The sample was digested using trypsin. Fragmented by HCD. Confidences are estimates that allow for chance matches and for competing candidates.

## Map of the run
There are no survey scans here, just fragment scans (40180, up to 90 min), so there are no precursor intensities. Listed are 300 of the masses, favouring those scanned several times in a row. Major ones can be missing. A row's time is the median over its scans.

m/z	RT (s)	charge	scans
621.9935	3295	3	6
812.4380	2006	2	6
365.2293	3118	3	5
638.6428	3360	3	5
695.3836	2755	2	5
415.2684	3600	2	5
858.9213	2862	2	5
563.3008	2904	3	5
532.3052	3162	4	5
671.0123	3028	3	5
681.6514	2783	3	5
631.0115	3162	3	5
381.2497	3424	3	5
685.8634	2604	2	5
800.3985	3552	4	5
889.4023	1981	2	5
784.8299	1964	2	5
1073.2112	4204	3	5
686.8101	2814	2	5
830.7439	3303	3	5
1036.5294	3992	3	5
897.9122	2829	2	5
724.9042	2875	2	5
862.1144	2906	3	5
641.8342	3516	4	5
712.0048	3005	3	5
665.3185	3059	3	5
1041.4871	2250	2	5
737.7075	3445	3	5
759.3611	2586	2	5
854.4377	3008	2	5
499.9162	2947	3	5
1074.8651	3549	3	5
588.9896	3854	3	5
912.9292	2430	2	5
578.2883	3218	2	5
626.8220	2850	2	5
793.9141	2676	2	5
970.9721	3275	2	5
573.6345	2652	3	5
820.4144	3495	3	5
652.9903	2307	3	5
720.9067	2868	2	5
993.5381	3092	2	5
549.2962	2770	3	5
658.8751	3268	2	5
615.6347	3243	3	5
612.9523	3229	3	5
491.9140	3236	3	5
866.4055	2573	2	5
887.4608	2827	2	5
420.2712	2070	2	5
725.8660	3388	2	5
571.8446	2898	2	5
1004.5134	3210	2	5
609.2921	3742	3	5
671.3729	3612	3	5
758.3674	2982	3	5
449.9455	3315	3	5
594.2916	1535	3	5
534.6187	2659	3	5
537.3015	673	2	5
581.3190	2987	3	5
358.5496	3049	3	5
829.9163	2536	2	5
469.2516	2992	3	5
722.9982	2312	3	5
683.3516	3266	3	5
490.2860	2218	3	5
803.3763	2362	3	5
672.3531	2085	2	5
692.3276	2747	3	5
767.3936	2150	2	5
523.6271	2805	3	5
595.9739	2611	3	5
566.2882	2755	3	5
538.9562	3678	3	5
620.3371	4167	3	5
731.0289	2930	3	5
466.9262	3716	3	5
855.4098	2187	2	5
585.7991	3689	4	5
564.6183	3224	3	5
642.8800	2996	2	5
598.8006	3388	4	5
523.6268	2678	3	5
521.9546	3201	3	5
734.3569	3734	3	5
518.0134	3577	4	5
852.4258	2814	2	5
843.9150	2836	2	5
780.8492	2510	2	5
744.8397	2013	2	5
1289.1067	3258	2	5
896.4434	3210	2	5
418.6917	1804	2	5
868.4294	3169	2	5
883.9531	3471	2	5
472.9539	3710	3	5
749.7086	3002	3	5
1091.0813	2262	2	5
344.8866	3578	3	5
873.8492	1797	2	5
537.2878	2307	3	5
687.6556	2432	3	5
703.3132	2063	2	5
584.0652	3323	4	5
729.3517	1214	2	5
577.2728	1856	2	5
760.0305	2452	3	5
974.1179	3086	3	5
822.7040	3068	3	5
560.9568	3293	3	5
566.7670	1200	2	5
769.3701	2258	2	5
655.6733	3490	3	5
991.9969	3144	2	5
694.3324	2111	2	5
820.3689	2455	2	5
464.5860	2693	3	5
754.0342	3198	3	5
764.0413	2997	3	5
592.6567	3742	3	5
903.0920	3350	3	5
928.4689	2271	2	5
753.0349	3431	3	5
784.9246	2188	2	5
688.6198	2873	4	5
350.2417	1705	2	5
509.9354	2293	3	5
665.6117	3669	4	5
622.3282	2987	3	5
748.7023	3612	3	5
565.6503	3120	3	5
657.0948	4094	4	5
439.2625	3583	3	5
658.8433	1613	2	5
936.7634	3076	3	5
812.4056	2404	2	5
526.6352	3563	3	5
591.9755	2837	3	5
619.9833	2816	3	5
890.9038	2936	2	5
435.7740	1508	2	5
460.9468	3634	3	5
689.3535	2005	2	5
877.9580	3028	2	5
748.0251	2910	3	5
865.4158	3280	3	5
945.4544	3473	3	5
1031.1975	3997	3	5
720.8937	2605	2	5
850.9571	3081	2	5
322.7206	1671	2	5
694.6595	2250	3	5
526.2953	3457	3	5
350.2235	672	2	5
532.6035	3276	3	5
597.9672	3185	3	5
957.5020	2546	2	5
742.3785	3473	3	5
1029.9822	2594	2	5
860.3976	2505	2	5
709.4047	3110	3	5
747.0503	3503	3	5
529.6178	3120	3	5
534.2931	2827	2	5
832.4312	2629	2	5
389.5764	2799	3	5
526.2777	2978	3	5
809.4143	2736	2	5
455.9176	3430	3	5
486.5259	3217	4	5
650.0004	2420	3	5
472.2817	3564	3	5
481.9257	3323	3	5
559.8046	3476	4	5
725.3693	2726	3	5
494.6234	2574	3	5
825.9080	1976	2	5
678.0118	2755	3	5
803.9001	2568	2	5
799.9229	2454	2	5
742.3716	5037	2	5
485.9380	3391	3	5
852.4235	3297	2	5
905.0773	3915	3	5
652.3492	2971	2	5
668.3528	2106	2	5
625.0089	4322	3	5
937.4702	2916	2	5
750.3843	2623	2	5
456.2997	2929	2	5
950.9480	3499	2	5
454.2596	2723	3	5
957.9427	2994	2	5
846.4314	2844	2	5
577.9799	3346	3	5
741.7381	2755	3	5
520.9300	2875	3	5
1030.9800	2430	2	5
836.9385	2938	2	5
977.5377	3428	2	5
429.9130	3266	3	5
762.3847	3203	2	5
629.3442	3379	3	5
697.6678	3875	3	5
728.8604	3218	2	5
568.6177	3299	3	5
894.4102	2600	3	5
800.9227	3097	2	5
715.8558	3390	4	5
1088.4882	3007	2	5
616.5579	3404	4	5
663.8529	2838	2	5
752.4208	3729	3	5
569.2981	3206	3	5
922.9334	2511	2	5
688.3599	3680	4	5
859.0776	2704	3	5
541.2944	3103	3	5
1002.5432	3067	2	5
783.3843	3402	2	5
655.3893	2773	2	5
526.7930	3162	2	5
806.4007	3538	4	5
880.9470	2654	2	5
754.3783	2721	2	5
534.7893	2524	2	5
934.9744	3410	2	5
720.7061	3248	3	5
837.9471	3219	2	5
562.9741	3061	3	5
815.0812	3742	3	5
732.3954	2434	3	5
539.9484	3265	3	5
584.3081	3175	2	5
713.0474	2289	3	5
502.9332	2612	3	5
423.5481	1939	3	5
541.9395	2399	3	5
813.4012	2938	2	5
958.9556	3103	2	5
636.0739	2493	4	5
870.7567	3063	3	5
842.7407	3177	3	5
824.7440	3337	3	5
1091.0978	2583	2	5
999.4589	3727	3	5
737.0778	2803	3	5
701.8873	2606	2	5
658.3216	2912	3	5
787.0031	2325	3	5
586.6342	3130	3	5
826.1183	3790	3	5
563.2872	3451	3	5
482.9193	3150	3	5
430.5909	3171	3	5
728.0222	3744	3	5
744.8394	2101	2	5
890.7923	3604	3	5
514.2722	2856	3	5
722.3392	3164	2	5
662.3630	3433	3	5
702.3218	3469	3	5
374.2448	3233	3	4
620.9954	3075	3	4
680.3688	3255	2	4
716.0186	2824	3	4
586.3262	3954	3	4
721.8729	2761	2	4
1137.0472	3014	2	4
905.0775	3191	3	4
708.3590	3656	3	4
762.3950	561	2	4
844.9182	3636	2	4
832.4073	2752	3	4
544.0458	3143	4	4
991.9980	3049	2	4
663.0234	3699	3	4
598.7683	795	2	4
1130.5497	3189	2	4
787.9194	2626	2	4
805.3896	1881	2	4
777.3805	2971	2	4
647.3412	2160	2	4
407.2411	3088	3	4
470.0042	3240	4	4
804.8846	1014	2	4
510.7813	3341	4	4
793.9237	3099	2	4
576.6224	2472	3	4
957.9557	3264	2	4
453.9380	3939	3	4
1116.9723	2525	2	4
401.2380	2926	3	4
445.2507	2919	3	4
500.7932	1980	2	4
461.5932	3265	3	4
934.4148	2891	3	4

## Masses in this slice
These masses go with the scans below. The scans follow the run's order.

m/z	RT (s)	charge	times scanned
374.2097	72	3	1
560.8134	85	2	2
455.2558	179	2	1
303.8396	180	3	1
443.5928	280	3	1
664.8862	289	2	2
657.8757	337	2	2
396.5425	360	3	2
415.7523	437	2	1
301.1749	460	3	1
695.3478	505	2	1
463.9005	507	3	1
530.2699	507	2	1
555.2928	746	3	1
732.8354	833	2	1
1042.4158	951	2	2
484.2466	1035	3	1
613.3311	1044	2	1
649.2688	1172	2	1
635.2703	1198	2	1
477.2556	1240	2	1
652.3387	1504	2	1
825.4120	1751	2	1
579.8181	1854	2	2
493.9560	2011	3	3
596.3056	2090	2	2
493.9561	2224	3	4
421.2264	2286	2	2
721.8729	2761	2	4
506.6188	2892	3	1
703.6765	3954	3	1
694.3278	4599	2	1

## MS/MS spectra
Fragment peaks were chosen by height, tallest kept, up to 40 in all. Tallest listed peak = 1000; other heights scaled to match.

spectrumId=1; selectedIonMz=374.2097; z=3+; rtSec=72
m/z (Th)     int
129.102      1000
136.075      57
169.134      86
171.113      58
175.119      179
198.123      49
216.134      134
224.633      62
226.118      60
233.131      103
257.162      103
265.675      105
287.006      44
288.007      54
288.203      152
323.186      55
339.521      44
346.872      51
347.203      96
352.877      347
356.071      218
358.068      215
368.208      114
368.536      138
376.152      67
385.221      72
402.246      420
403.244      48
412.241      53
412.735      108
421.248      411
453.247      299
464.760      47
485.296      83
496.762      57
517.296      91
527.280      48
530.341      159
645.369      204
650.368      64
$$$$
Ion assignments:
175.119,y1+ +R
288.203,y2+ +L
402.246,y3+ +N
530.341,y4+ +K
265.675,y4++
645.369,y5+ +D
323.186,y5++
453.247,y7++ +M(ox)I
517.296,y8++ +K
216.134,b2+ +SK
385.221,y3-NH3+
257.162,y4-NH3++
421.248,y7-CH4SO++
485.296,y8-CH4SO++
198.123,b2-H2O+
527.280,b5-CH4SO+
352.877,parent-CH4SO+++
368.208,parent-H2O+++
368.536,parent-NH3+++
376.152,internal M(ox)ID
Matches:
1. SKM(ox)IDKNLR - near certain

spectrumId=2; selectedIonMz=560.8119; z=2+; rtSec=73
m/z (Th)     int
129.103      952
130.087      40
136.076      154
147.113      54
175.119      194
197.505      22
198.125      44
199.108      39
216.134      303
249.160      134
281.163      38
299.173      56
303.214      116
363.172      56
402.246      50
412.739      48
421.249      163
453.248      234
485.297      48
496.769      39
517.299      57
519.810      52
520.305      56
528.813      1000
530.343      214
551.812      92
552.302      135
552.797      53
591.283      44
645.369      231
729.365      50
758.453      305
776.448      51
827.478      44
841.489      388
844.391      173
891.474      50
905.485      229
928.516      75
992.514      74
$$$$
Same neutral mass as scan 1, in a different charge state and at about the same time. Shared peaks include scan 1's b2+, y1+, y3+, y4+, y5+, y7++ and y8++.
Ion assignments:
175.119,y1+ +R
402.246,y3+ +NL
530.343,y4+ +K
645.369,y5+ +D
758.453,y6+ +I
905.485,y7+ +M(ox)
453.248,y7++
517.299,y8++ +K
216.134,b2+ +SK
363.172,b3+ +M(ox)
591.283,b5+ +ID
841.489,y7-CH4SO+
421.249,y7-CH4SO++
485.297,y8-CH4SO++
198.125,b2-H2O+
199.108,b2-NH3+
299.173,b3-CH4SO+
528.813,parent-CH4SO++
551.812,parent-H2O++
552.302,parent-NH3++
Matches:
1. SKM(ox)IDKNLR - near certain

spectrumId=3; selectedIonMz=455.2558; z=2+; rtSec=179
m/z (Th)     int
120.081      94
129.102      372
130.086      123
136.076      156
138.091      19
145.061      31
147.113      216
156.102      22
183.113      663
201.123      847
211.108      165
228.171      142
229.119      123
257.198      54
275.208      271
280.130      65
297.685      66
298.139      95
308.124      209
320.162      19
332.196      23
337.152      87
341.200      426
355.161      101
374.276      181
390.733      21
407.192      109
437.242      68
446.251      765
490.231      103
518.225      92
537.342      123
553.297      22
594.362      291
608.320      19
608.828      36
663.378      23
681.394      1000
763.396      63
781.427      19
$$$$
Ion assignments:
147.113,y1+ +K
275.208,y2+ +K
374.276,y3+ +V
537.342,y4+ +Y
594.362,y5+ +G
297.685,y5++
681.394,y6+ +S
341.200,y6++
390.733,y7++ +V
229.119,b2+ +EV
763.396,b7+
129.102,y1-H2O+
130.086,y1-NH3+
257.198,y2-H2O+
663.378,y6-H2O+
332.196,y6-H2O++
211.108,b2-H2O+
298.139,b3-H2O+
355.161,b4-H2O+
518.225,b5-H2O+
201.123,a2+
446.251,parent-H2O++
145.061,internal SG
228.171,internal VK
308.124,internal SGY
320.162,internal GYV
407.192,internal VSGY
136.076,imm. Y
Matches:
1. EVSGYVKK - near certain

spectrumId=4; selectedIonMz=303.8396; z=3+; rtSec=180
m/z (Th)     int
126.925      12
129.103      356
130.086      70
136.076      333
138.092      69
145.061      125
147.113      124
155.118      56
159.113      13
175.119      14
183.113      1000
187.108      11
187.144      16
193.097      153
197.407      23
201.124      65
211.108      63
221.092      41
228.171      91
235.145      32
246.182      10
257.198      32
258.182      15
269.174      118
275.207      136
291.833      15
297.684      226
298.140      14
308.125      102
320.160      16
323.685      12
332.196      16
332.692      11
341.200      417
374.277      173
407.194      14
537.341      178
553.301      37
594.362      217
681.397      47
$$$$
The same neutral mass as scan 3, in a different charge state and at about the same time. Recurring here: that scan's y1+, y2+, y3+, y4+, y5+, y5++, y6+ and y6++.
Ion assignments:
147.113,y1+ +K
275.207,y2+ +K
374.277,y3+ +V
537.341,y4+ +Y
269.174,y4++
594.362,y5+ +G
297.684,y5++
681.397,y6+ +S
341.200,y6++
129.103,y1-H2O+
130.086,y1-NH3+
257.198,y2-H2O+
258.182,y2-NH3+
332.196,y6-H2O++
211.108,b2-H2O+
298.140,b3-H2O+
201.124,a2+
145.061,internal SG
159.113,internal VS-CO
187.108,internal VS
193.097,internal GY-CO
221.092,internal GY
228.171,internal VK
308.125,internal SGY
320.160,internal GYV
407.194,internal VSGY
136.076,imm. Y
Matches:
1. EVSGYVKK - near certain

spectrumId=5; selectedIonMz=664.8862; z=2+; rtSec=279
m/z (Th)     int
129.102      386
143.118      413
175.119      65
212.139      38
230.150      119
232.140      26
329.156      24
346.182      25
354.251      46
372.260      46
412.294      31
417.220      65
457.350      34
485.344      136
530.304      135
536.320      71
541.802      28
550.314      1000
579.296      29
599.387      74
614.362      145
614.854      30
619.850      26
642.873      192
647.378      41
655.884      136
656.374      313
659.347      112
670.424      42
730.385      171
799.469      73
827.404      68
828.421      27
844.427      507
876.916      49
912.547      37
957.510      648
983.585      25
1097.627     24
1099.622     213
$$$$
Ion assignments:
175.119,y1+ +R
232.140,y2+ +G
346.182,y3+ +N
417.220,y4+ +A
530.304,y5+ +I
659.347,y6+ +E
730.385,y7+ +A
844.427,y8+ +N
957.510,y9+ +L
1099.622,y10+ +K(me)
550.314,y10++
614.362,y11++ +K
230.150,b2+ +TK
372.260,b3+ +K(me)
485.344,b4+ +L
599.387,b5+ +N
670.424,b6+ +A
799.469,b7+ +E
912.547,b8+ +I
983.585,b9+ +A
1097.627,b10+ +N
329.156,y3-NH3+
827.404,y8-NH3+
541.802,y10-NH3++
212.139,b2-H2O+
354.251,b3-H2O+
457.350,a4+
655.884,parent-H2O++
656.374,parent-NH3++
Matches:
1. TKK(me)LNAEIANGR - toss-up
2. TKK(me)LNAELANGR - toss-up
These differ only by I and L, which have the same mass.

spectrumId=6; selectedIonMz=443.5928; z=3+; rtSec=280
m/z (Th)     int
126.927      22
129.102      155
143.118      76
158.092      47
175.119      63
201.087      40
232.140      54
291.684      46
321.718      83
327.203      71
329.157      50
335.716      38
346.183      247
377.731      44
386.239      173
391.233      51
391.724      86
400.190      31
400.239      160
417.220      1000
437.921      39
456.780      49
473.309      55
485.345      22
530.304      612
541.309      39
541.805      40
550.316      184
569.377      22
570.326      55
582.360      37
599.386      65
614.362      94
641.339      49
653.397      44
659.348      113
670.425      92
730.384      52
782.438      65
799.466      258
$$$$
Ion assignments:
175.119,y1+ +R
232.140,y2+ +G
346.183,y3+ +N
417.220,y4+ +A
530.304,y5+ +I
659.348,y6+ +E
730.384,y7+ +A
550.316,y10++ +K(me)LN
614.362,y11++ +K
485.345,b4+
599.386,b5+ +N
670.425,b6+ +A
335.716,b6++
799.466,b7+ +E
400.239,b7++
456.780,b8++ +I
158.092,y1-NH3+
329.157,y3-NH3+
400.190,y4-NH3+
641.339,y6-H2O+
541.309,y10-H2O++
541.805,y10-NH3++
582.360,b5-NH3+
291.684,b5-NH3++
653.397,b6-NH3+
327.203,b6-NH3++
782.438,b7-NH3+
391.233,b7-H2O++
391.724,b7-NH3++
437.921,parent-NH3+++
201.087,internal AE
Matches:
1. TKK(me)LNAEIANGR - toss-up
2. TKK(me)LNAELANGR - toss-up
These differ only by I and L, which have the same mass.

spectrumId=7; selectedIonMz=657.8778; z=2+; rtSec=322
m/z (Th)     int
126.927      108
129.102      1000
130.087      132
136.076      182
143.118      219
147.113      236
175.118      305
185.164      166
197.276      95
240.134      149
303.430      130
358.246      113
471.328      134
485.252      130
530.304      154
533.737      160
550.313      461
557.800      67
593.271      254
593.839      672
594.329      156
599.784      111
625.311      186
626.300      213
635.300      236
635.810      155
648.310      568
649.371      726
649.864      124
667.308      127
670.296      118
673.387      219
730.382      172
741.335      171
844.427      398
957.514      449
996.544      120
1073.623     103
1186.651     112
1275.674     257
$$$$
Ion assignments:
175.118,y1+ +R
530.304,y5+
730.382,y7+ +AE
844.427,y8+ +N
957.514,y9+ +L
1186.651,y11+ +TK
358.246,b3+ +KTK
471.328,b4+ +L
Matches:
1. KTKLNAEIANGR - long shot
2. TKKLNAEIANGR - long shot
3. TKKLNAELANGR - long shot

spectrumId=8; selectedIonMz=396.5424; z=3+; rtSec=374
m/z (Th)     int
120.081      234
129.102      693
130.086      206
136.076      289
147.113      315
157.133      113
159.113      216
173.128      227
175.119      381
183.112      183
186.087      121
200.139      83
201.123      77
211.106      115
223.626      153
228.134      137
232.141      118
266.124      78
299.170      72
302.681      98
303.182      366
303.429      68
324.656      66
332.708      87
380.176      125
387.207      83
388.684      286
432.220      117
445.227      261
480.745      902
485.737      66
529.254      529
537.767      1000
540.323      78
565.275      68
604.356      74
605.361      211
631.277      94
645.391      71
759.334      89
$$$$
Ion assignments:
175.119,y1+ +R
223.626,y3++ +RD
324.656,y5++ +SD
388.684,y6++ +Q
445.227,y7++ +L
480.745,y8++ +A
537.767,y9++ +N
228.134,b2+ +LN
299.170,b3+ +A
631.277,y5-NH3+
759.334,y6-NH3+
380.176,y6-NH3++
529.254,y9-NH3++
211.106,b2-NH3+
200.139,a2+
186.087,internal NA
Matches:
1. LNALQSDRDR - near certain

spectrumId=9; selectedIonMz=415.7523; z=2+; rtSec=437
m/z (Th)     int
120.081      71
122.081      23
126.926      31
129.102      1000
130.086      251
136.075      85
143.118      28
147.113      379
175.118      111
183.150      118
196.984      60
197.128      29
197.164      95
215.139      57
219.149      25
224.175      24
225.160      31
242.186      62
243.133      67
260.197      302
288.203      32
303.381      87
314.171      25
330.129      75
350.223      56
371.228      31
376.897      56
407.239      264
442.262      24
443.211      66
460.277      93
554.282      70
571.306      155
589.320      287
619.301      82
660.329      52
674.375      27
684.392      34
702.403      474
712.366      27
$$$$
Ion assignments:
147.113,y1+ +K
260.197,y2+ +L
460.277,y4+ +AE
589.320,y5+ +E
702.403,y6+ +I
242.186,b2+ +KI
371.228,b3+ +E
442.262,b4+ +A
571.306,b5+ +E
684.392,b6+ +L
129.102,y1-H2O+
130.086,y1-NH3+
224.175,b2-H2O+
225.160,b2-NH3+
554.282,b5-NH3+
407.239,parent-NH3++
215.139,internal IE-CO
243.133,internal IE
314.171,internal IEA
330.129,internal EAE
443.211,internal IEAE
Matches:
1. KIEAELK - likely
2. KLEAEIK - long shot
These differ only by I and L, which have the same mass.

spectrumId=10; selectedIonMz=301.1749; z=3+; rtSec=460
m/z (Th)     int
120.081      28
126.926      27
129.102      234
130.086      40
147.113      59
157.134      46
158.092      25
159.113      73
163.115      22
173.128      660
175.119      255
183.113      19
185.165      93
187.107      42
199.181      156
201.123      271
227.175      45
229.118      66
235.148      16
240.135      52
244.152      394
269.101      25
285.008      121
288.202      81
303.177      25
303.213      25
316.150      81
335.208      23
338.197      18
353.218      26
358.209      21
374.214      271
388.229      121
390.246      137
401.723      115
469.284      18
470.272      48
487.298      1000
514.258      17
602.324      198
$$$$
Ion assignments:
175.119,y1+ +R
303.213,y2+ +K
390.246,y3+ +S
487.298,y4+ +P
244.152,y4++
602.324,y5+ +D
358.209,y6++ +L
401.723,y7++ +S
187.107,b2+ +VS
158.092,y1-NH3+
469.284,y4-H2O+
470.272,y4-NH3+
235.148,y4-H2O++
159.113,a2+
173.128,internal SL-CO
183.113,internal SL-H2O
201.123,internal SL
229.118,internal LD
316.150,internal SLD
Matches:
1. VSLDPSKR - near certain

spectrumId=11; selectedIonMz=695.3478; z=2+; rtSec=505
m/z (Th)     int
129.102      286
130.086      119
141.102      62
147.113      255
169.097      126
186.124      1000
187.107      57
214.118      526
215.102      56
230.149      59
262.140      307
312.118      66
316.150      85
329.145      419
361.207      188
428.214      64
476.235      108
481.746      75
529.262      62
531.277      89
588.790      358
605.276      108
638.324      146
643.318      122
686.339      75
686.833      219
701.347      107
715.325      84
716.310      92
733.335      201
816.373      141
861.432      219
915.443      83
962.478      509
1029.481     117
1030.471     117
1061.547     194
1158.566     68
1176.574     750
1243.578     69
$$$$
Ion assignments:
147.113,y1+ +K
262.140,y2+ +D
361.207,y3+ +V
476.235,y4+ +D
605.276,y5+ +E
733.335,y6+ +Q
861.432,y7+ +K
962.478,y8+ +T
481.746,y8++
1061.547,y9+ +V
531.277,y9++
1176.574,y10+ +D
588.790,y10++
638.324,y11++ +V
214.118,b2+ +NV
329.145,b3+ +D
428.214,b4+ +V
529.262,b5+ +T
1029.481,b9+
1243.578,b11+ +VD
129.102,y1-H2O+
130.086,y1-NH3+
715.325,y6-H2O+
716.310,y6-NH3+
1158.566,y10-H2O+
312.118,b3-NH3+
186.124,a2+
686.339,parent-H2O++
686.833,parent-NH3++
187.107,internal VD-CO
215.102,internal VD
230.149,internal TK
316.150,internal DVT
Matches:
1. NVDVTKQEDVDK - near certain

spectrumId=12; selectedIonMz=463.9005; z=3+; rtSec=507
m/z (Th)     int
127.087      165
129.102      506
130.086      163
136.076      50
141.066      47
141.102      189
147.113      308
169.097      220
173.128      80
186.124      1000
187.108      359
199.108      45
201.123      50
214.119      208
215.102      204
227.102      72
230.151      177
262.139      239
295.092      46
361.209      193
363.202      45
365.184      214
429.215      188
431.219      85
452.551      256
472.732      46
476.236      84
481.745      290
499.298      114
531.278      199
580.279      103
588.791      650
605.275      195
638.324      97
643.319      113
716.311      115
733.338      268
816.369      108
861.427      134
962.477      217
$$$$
The same neutral mass as scan 11, in a different charge state and at about the same time. Recurring here: scan 11's y5+, y6+, y7+, y8+, y8++, y9++, y10++ and y11++.
Ion assignments:
147.113,y1+ +K
262.139,y2+ +D
361.209,y3+ +V
476.236,y4+ +D
605.275,y5+ +E
733.338,y6+ +Q
861.427,y7+ +K
431.219,y7++
962.477,y8+ +T
481.745,y8++
531.278,y9++ +V
588.791,y10++ +D
638.324,y11++ +V
214.119,b2+ +NV
129.102,y1-H2O+
130.086,y1-NH3+
716.311,y6-NH3+
472.732,y8-H2O++
580.279,y10-NH3++
186.124,a2+
173.128,internal VT-CO
187.108,internal VD-CO
201.123,internal VT
215.102,internal VD
230.151,internal TK
Matches:
1. NVDVTKQEDVDK - near certain

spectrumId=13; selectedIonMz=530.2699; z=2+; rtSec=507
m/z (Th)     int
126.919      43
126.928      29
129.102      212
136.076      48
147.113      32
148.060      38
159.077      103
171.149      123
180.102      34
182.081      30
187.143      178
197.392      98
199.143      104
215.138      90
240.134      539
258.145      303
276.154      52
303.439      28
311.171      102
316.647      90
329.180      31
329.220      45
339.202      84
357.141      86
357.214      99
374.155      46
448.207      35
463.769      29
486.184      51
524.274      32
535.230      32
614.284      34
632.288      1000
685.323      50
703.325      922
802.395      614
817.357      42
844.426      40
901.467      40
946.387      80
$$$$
Ion assignments:
147.113,y1+ +K
276.154,y2+ +E
448.207,y4+ +GD
535.230,y5+ +S
632.288,y6+ +P
316.647,y6++
703.325,y7+ +A
802.395,y8+ +V
901.467,y9+ +V
159.077,b2+ +AS
258.145,b3+ +V
357.214,b4+ +V
129.102,y1-H2O+
374.155,y3-NH3+
614.284,y6-H2O+
685.323,y7-H2O+
240.134,b3-H2O+
339.202,b4-H2O+
329.220,a4+
171.149,internal VV-CO
199.143,internal VV
357.141,internal PSGD
486.184,internal PSGDE
Matches:
1. ASVVAPSGDEK - near certain

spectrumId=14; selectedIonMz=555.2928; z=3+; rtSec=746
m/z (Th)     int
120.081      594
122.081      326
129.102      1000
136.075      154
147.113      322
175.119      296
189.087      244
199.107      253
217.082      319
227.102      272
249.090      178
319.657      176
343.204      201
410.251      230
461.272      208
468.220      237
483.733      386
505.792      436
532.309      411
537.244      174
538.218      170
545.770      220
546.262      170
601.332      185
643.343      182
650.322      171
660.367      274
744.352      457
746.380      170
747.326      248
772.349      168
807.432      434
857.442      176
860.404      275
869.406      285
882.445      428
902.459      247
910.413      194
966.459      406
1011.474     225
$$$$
Ion assignments:
147.113,y1+ +K
461.272,y4+ +GEK
532.309,y5+ +A
660.367,y6+ +Q
807.432,y7+ +F
744.352,b7+
857.442,b8+ +L
129.102,y1-H2O+
643.343,y6-NH3+
120.081,imm. F
Matches:
1. ATKEAQDLFQAGEKK - near certain

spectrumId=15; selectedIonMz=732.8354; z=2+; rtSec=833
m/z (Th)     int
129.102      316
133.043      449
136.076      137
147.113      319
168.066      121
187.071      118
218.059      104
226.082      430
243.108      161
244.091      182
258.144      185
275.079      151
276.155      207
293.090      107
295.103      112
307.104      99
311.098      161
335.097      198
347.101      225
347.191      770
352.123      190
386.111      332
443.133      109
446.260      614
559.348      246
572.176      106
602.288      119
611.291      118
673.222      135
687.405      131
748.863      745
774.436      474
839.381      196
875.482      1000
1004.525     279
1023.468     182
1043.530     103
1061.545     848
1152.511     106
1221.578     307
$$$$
Ion assignments:
147.113,y1+ +K
276.155,y2+ +E
347.191,y3+ +A
446.260,y4+ +V
559.348,y5+ +I
687.405,y6+ +Q
774.436,y7+ +S
875.482,y8+ +T
1004.525,y9+ +E
1061.545,y10+ +G
1221.578,y11+ +C(cam)
611.291,y11++
244.091,b2+ +EN
129.102,y1-H2O+
258.144,y2-H2O+
1043.530,y10-H2O+
602.288,y11-H2O++
226.082,b2-H2O+
386.111,b3-H2O+
443.133,b4-H2O+
572.176,b5-H2O+
673.222,b6-H2O+
187.071,internal GE
218.059,internal C(cam)G
275.079,internal NC(cam)
347.101,internal C(cam)GE
133.043,imm. C(cam)
Matches:
1. ENC(cam)GETSQIVAEK - near certain

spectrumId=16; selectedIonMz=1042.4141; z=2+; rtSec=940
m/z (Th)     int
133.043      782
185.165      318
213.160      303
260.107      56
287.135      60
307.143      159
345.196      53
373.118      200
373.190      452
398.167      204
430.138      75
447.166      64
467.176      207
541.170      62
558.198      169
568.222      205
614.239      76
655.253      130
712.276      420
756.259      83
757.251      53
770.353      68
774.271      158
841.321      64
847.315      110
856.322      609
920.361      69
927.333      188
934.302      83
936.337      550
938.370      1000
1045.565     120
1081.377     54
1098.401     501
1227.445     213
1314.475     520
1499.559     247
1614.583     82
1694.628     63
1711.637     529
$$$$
Ion assignments:
307.143,y2+ +C(cam)K
467.176,y3+ +C(cam)
568.222,y4+ +T
655.253,y5+ +S
712.276,y6+ +G
841.321,y7+ +E
938.370,y8+ +P
1098.401,y9+ +C(cam)
1227.445,y10+ +E
1314.475,y11+ +S
1499.559,y13+ +GQ
1614.583,y14+ +D
1711.637,y15+ +P
856.322,y15++
936.337,y16++ +C(cam)
213.160,b2+ +IV
373.190,b3+ +C(cam)
770.353,b7+
920.361,y8-H2O+
1081.377,y9-NH3+
847.315,y15-H2O++
927.333,y16-H2O++
185.165,a2+
345.196,a3+
260.107,internal VC(cam)
373.118,internal C(cam)PD
398.167,internal PDGQ
430.138,internal C(cam)PDG
614.239,internal PDGQSE
133.043,imm. C(cam)
Matches:
1. IVC(cam)PDGQSEC(cam)PEGSTC(cam)C(cam)K - near certain

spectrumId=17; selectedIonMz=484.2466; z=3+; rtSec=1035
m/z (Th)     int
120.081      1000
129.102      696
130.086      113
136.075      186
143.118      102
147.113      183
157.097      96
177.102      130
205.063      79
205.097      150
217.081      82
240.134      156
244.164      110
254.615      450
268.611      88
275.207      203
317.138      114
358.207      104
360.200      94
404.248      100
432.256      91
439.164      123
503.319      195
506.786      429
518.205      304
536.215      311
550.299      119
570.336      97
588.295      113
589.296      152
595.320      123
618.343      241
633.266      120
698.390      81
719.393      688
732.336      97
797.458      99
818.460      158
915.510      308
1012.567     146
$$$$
Ion assignments:
147.113,y1+ +K
275.207,y2+ +K
404.248,y3+ +E
503.319,y4+ +V
618.343,y5+ +D
719.393,y6+ +T
360.200,y6++
818.460,y7+ +V
915.510,y8+ +P
1012.567,y9+ +P
506.786,y9++
550.299,y10++ +S
205.097,b2+ +FG
439.164,b4+ +M(ox)S
536.215,b5+ +P
633.266,b6+ +P
732.336,b7+ +V
129.102,y1-H2O+
130.086,y1-NH3+
518.205,b5-H2O+
177.102,a2+
205.063,internal GM(ox)
217.081,internal TD
120.081,imm. F
Matches:
1. FGM(ox)SPPVTDVEKK - near certain

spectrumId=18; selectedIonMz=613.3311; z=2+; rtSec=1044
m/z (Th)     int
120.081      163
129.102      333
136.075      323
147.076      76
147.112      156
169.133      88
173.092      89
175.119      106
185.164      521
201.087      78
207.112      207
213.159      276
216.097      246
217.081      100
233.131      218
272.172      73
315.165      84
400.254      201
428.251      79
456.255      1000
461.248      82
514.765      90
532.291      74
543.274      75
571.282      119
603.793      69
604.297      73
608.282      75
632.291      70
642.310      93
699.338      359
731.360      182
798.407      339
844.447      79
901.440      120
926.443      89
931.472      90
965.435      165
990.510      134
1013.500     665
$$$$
Ion assignments:
175.119,y1+ +R
272.172,y2+ +P
456.255,y4+ +PS
571.282,y5+ +D
699.338,y6+ +Q
798.407,y7+ +V
1013.500,y9+ +SQ
213.159,b2+ +VL
428.251,b4+ +SQ
185.164,a2+
400.254,a4+
216.097,internal SQ
315.165,internal SQV
Matches:
1. VLSQVQDPSPR - near certain

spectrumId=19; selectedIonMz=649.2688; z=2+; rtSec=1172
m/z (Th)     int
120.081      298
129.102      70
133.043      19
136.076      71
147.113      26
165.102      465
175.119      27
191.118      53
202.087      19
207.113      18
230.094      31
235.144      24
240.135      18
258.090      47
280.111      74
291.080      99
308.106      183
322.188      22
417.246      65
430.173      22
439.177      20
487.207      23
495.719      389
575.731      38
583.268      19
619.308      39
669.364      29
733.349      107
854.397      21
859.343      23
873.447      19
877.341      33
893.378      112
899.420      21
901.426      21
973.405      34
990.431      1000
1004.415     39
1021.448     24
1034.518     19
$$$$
Ion assignments:
417.246,y3+ +REL
619.308,y5+ +SD
733.349,y6+ +N
893.378,y7+ +C(cam)
990.431,y8+ +P
495.719,y8++
575.731,y9++ +C(cam)
308.106,b2+ +FC(cam)
973.405,y8-NH3+
487.207,y8-NH3++
280.111,a2+
230.094,internal C(cam)P-CO
258.090,internal C(cam)P
120.081,imm. F
133.043,imm. C(cam)
Matches:
1. FC(cam)PC(cam)NSDREL - near certain

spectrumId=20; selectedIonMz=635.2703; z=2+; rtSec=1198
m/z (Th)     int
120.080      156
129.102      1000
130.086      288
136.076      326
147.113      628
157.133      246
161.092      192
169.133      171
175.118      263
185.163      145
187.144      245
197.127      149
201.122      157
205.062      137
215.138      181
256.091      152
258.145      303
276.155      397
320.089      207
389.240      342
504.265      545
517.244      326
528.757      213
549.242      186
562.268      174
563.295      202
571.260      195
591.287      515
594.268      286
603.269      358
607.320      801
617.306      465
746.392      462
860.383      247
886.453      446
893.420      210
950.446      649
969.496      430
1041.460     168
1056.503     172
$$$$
Ion assignments:
147.113,y1+ +K
276.155,y2+ +E
389.240,y3+ +I
504.265,y4+ +D
746.392,y6+ +EI
893.420,y7+ +M(ox)
950.446,y8+ +G
549.242,y9++ +M(ox)
320.089,b3+ +GDM(ox)
129.102,y1-H2O+
130.086,y1-NH3+
258.145,y2-H2O+
886.453,y8-CH4SO+
517.244,y9-CH4SO++
256.091,b3-CH4SO+
603.269,parent-CH4SO++
Matches:
1. GDM(ox)GM(ox)EIDIEK - near certain

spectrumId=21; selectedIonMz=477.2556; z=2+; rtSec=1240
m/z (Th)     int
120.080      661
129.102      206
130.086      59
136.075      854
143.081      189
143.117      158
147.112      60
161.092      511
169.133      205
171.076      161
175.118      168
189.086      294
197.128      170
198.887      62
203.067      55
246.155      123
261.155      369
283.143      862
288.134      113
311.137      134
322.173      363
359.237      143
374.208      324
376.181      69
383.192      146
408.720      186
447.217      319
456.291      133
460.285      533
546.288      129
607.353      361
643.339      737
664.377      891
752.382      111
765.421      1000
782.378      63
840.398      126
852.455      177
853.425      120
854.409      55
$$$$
Ion assignments:
175.118,y1+ +R
246.155,y2+ +A
359.237,y3+ +I
460.285,y4+ +T
607.353,y5+ +F
664.377,y6+ +G
765.421,y7+ +T
852.455,y8+ +S
189.086,b2+ +TS
374.208,y7-H2O++
171.076,b2-H2O+
161.092,a2+
120.080,imm. F
Matches:
1. TSTGFTIAR - near certain
Likely interfering peptide: YFPVADNK, charge 2, m/z 477.24; its peaks: y1+ 147.112, y2+ 261.155, b2+ 311.137, y3+ 376.181, y4+ 447.217, y5+ 546.288, y6+ 643.339

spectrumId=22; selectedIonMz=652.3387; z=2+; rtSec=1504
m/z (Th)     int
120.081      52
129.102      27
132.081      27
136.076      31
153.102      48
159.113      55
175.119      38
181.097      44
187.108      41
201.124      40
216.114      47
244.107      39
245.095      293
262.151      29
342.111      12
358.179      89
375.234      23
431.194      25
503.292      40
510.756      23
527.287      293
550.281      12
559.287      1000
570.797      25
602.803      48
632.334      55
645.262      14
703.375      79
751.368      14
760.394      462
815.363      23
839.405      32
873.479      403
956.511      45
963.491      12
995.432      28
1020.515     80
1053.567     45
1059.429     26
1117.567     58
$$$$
Ion assignments:
175.119,y1+ +R
262.151,y2+ +S
375.234,y3+ +L
503.292,y4+ +Q
632.334,y5+ +E
703.375,y6+ +A
760.394,y7+ +G
873.479,y8+ +I
1020.515,y9+ +M(ox)
510.756,y9++
1117.567,y10+ +P
559.287,y10++
602.803,y11++ +S
187.108,b2+ +VS
431.194,b4+ +PM(ox)
956.511,y9-CH4SO+
1053.567,y10-CH4SO+
527.287,y10-CH4SO++
550.281,y10-H2O++
159.113,a2+
201.124,internal LS
245.095,internal PM(ox)
358.179,internal PM(ox)I
Matches:
1. VSPM(ox)IGAEQLSR - near certain

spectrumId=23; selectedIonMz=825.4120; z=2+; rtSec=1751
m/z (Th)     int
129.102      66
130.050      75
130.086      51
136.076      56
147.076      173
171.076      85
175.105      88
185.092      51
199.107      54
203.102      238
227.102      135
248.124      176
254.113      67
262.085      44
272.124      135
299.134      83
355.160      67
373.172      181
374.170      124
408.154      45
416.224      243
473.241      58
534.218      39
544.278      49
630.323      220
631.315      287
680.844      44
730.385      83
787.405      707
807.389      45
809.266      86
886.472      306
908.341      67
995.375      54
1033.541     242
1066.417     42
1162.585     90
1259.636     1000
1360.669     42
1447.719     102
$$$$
Ion assignments:
416.224,y4+
544.278,y5+ +Q
631.315,y6+ +S
730.385,y7+ +V
787.405,y8+ +G
886.472,y9+ +V
1033.541,y10+ +F
1162.585,y11+ +E
1259.636,y12+ +P
630.323,y12++
680.844,y13++ +T
1447.719,y14+ +S
203.102,b2+ +TT
185.092,b2-H2O+
272.124,b3-H2O+
373.172,b4-H2O+
175.105,a2+
199.107,internal TP
227.102,internal PE
374.170,internal PEF
473.241,internal PEFV
Matches:
1. TTSTPEFVGVSQPSGR - near certain

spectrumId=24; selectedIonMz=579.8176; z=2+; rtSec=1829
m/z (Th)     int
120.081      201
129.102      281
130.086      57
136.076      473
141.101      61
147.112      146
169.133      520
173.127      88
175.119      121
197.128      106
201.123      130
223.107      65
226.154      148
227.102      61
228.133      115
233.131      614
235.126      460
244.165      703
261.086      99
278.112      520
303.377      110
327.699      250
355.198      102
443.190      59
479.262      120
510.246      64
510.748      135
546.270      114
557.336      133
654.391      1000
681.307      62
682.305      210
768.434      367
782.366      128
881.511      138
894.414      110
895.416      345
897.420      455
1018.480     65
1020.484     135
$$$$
Ion assignments:
175.119,y1+ +R
557.336,y5+
654.391,y6+ +P
327.699,y6++
768.434,y7+ +N
881.511,y8+ +L
278.112,b2+ +YN
261.086,b2-NH3+
136.076,imm. Y
Matches:
1. YNLNPPITAR - very likely

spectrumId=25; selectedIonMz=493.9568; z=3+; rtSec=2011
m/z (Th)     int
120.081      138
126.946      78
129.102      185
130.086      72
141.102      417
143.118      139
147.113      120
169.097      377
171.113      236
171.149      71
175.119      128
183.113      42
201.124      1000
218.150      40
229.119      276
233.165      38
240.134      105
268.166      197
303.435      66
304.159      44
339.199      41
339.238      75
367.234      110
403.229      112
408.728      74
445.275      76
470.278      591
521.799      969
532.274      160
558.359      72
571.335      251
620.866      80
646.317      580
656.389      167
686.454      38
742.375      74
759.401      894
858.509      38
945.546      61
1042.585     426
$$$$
Ion assignments:
147.113,y1+ +K
218.150,y2+ +A
445.275,y5+ +GVA
558.359,y6+ +I
686.454,y7+ +K
858.509,y9+ +GD
945.546,y10+ +S
1042.585,y11+ +P
521.799,y11++
571.335,y12++ +V
620.866,y13++ +V
656.389,y14++ +A
470.278,y15+++ +P
169.097,b2+ +AP
240.134,b3+ +A
339.199,b4+ +V
129.102,y1-H2O+
130.086,y1-NH3+
201.124,y2-NH3+
141.102,a2+
143.118,internal AV-CO
171.113,internal AV
268.166,internal PAV
367.234,internal PAVV
Matches:
1. APAVVPSGDKIGVAAK - near certain

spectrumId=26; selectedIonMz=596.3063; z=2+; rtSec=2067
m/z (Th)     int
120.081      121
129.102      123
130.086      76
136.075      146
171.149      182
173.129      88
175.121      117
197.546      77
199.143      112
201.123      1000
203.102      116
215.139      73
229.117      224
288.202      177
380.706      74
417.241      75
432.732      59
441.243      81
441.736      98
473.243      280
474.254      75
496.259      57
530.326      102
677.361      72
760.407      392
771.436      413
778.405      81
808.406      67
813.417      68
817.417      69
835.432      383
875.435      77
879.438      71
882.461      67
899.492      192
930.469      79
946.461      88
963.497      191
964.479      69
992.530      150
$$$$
Ion assignments:
175.121,y1+ +R
288.202,y2+ +L
417.241,y3+ +E
530.326,y4+ +L
677.361,y5+ +M(ox)
778.405,y6+ +T
835.432,y7+ +G
963.497,y8+ +Q
229.117,b2+ +DI
760.407,y6-H2O+
380.706,y6-H2O++
771.436,y7-CH4SO+
817.417,y7-H2O+
899.492,y8-CH4SO+
946.461,y8-NH3+
473.243,y8-H2O++
201.123,a2+
Matches:
1. DIQGTM(ox)LELR - near certain

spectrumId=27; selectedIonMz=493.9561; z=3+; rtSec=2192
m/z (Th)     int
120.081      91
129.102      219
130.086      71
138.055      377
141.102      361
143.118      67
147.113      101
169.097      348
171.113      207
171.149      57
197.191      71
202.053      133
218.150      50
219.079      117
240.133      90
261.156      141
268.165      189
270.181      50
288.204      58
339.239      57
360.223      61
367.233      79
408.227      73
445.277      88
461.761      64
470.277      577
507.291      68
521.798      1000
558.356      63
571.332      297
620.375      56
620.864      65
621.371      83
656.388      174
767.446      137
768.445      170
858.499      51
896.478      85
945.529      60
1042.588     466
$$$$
The same precursor as scan 25, but 3 min later. Recurring here: scan 25's y9+, y10+, y11+, y11++, y12++, y13++, y14++ and y15+++.
Ion assignments:
147.113,y1+ +K
218.150,y2+ +A
445.277,y5+ +GVA
558.356,y6+ +I
858.499,y9+ +GDK
945.529,y10+ +S
1042.588,y11+ +P
521.798,y11++
571.332,y12++ +V
620.864,y13++ +V
656.388,y14++ +A
470.277,y15+++ +P
169.097,b2+ +AP
240.133,b3+ +A
129.102,y1-H2O+
130.086,y1-NH3+
141.102,a2+
143.118,internal AV-CO
171.113,internal AV
268.165,internal PAV
270.181,internal AVV
367.233,internal PAVV
621.371,y13++ isotope
Matches:
1. APAVVPSGDKIGVAAK - near certain

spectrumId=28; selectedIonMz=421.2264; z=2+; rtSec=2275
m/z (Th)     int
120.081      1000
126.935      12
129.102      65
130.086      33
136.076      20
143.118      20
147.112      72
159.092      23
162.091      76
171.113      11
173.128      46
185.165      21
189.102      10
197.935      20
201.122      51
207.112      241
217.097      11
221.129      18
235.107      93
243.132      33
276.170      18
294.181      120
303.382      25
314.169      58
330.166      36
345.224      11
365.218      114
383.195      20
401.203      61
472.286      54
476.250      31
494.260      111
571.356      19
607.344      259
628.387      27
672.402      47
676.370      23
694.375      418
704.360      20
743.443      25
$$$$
Ion assignments:
147.112,y1+ +K
294.181,y2+ +F
365.218,y3+ +A
494.260,y4+ +E
607.344,y5+ +L
694.375,y6+ +S
235.107,b2+ +FS
129.102,y1-H2O+
130.086,y1-NH3+
276.170,y2-H2O+
476.250,y4-H2O+
676.370,y6-H2O+
217.097,b2-H2O+
207.112,a2+
173.128,internal SL-CO
201.122,internal SL
243.132,internal LE
314.169,internal LEA
330.166,internal SLE
401.203,internal SLEA
120.081,imm. F
Matches:
1. FSLEAFK - near certain

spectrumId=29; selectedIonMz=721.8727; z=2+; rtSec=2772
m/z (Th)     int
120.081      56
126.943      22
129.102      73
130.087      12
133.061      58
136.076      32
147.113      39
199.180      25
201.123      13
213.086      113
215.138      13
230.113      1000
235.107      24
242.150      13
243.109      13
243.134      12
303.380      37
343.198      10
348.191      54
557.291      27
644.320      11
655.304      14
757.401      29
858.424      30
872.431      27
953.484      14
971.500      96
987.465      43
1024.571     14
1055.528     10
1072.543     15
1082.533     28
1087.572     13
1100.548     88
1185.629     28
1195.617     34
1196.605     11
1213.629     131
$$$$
Ion assignments:
133.061,y1+ +N
230.113,y2+ +P
343.198,y3+ +I
243.134,b2+ +LE
557.291,b5+ +KGE
644.320,b6+ +S
757.401,b7+ +I
872.431,b8+ +D
987.465,b9+ +D
1100.548,b10+ +L
1213.629,b11+ +I
213.086,y2-NH3+
1082.533,b10-H2O+
1195.617,b11-H2O+
1196.605,b11-NH3+
215.138,a2+
1185.629,a11+
201.123,internal SI
Matches:
1. LEKGESIDDLIPN - near certain

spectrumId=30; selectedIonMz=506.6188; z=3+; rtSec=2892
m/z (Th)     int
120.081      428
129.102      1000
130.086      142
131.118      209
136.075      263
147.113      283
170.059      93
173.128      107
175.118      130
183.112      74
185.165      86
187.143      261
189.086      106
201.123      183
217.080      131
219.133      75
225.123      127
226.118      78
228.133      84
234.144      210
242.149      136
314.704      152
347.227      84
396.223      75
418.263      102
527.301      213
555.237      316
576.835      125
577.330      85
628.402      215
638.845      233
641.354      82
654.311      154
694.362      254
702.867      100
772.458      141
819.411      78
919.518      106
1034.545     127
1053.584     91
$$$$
Ion assignments:
147.113,y1+ +K
234.144,y2+ +S
347.227,y3+ +I
418.263,y4+ +A
628.402,y6+ +PL
314.704,y6++
772.458,y8+ +GS
919.518,y9+ +F
1034.545,y10+ +D
638.845,y13++ +GGK
702.867,y14++ +Q
242.149,b2+ +LQ
129.102,y1-H2O+
130.086,y1-NH3+
201.123,y4-NH3++
694.362,y14-NH3++
225.123,b2-NH3+
120.081,imm. F
Matches:
1. LQGGKDFGSPLAISK - very likely

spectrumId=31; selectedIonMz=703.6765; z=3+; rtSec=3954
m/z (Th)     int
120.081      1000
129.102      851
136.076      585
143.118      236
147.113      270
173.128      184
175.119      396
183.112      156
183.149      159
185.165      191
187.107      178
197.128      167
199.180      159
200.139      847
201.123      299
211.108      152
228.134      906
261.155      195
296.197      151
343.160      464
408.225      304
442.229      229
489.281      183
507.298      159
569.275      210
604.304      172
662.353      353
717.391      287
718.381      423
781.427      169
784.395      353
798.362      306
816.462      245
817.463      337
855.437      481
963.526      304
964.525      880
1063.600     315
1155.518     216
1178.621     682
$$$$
Ion assignments:
147.113,y1+ +K
261.155,y2+ +N
408.225,y3+ +F
507.298,y4+ +V
784.395,y6+ +NY
855.437,y7+ +A
798.362,b8+
1155.518,b11+ +IED
129.102,y1-H2O+
489.281,y4-H2O+
120.081,imm. F
136.076,imm. Y
Matches:
1. GDKLGPDDIEDVANYVFNK - very likely

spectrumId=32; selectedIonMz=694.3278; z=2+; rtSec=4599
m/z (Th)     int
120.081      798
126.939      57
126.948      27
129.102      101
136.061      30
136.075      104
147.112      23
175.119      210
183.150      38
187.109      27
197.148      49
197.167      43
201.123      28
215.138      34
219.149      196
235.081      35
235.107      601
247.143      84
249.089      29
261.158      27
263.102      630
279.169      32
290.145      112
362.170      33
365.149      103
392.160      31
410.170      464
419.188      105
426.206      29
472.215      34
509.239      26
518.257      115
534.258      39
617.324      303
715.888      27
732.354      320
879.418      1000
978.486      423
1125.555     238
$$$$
Ion assignments:
175.119,y1+ +R
290.145,y2+ +D
419.188,y3+ +E
518.257,y4+ +V
617.324,y5+ +V
732.354,y6+ +D
879.418,y7+ +F
978.486,y8+ +V
1125.555,y9+ +F
263.102,b2+ +DF
410.170,b3+ +F
509.239,b4+ +V
392.160,b3-H2O+
235.107,a2+
219.149,internal FV-CO
247.143,internal FV
362.170,internal VFD
120.081,imm. F
Matches:
1. DFFVFDVVEDR - near certain

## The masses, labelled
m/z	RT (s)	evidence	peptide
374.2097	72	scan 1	SKM(ox)IDKNLR
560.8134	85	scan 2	SKM(ox)IDKNLR
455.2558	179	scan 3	EVSGYVKK
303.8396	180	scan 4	EVSGYVKK
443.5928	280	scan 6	TKK(me)LNAEIANGR (I or L uncertain)
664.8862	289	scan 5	TKK(me)LNAEIANGR (I or L uncertain)
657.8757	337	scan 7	KTKLNAEIANGR (only a guess)
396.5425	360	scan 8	LNALQSDRDR
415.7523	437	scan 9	KIEAELK (I or L uncertain)
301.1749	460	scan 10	VSLDPSKR
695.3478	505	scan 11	NVDVTKQEDVDK
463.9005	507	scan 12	NVDVTKQEDVDK
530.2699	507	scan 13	ASVVAPSGDEK
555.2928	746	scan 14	ATKEAQDLFQAGEKK
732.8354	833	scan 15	ENC(cam)GETSQIVAEK
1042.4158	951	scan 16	IVC(cam)PDGQSEC(cam)PEGSTC(cam)C(cam)K
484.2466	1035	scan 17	FGM(ox)SPPVTDVEKK
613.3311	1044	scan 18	VLSQVQDPSPR
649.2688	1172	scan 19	FC(cam)PC(cam)NSDREL
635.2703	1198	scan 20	GDM(ox)GM(ox)EIDIEK
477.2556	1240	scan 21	TSTGFTIAR
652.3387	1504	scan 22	VSPM(ox)IGAEQLSR
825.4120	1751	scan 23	TTSTPEFVGVSQPSGR
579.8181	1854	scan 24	YNLNPPITAR
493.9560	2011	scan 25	APAVVPSGDKIGVAAK
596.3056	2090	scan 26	DIQGTM(ox)LELR
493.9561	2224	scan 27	APAVVPSGDKIGVAAK
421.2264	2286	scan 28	FSLEAFK
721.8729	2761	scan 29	LEKGESIDDLIPN
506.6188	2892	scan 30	LQGGKDFGSPLAISK
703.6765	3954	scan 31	GDKLGPDDIEDVANYVFNK
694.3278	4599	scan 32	DFFVFDVVEDR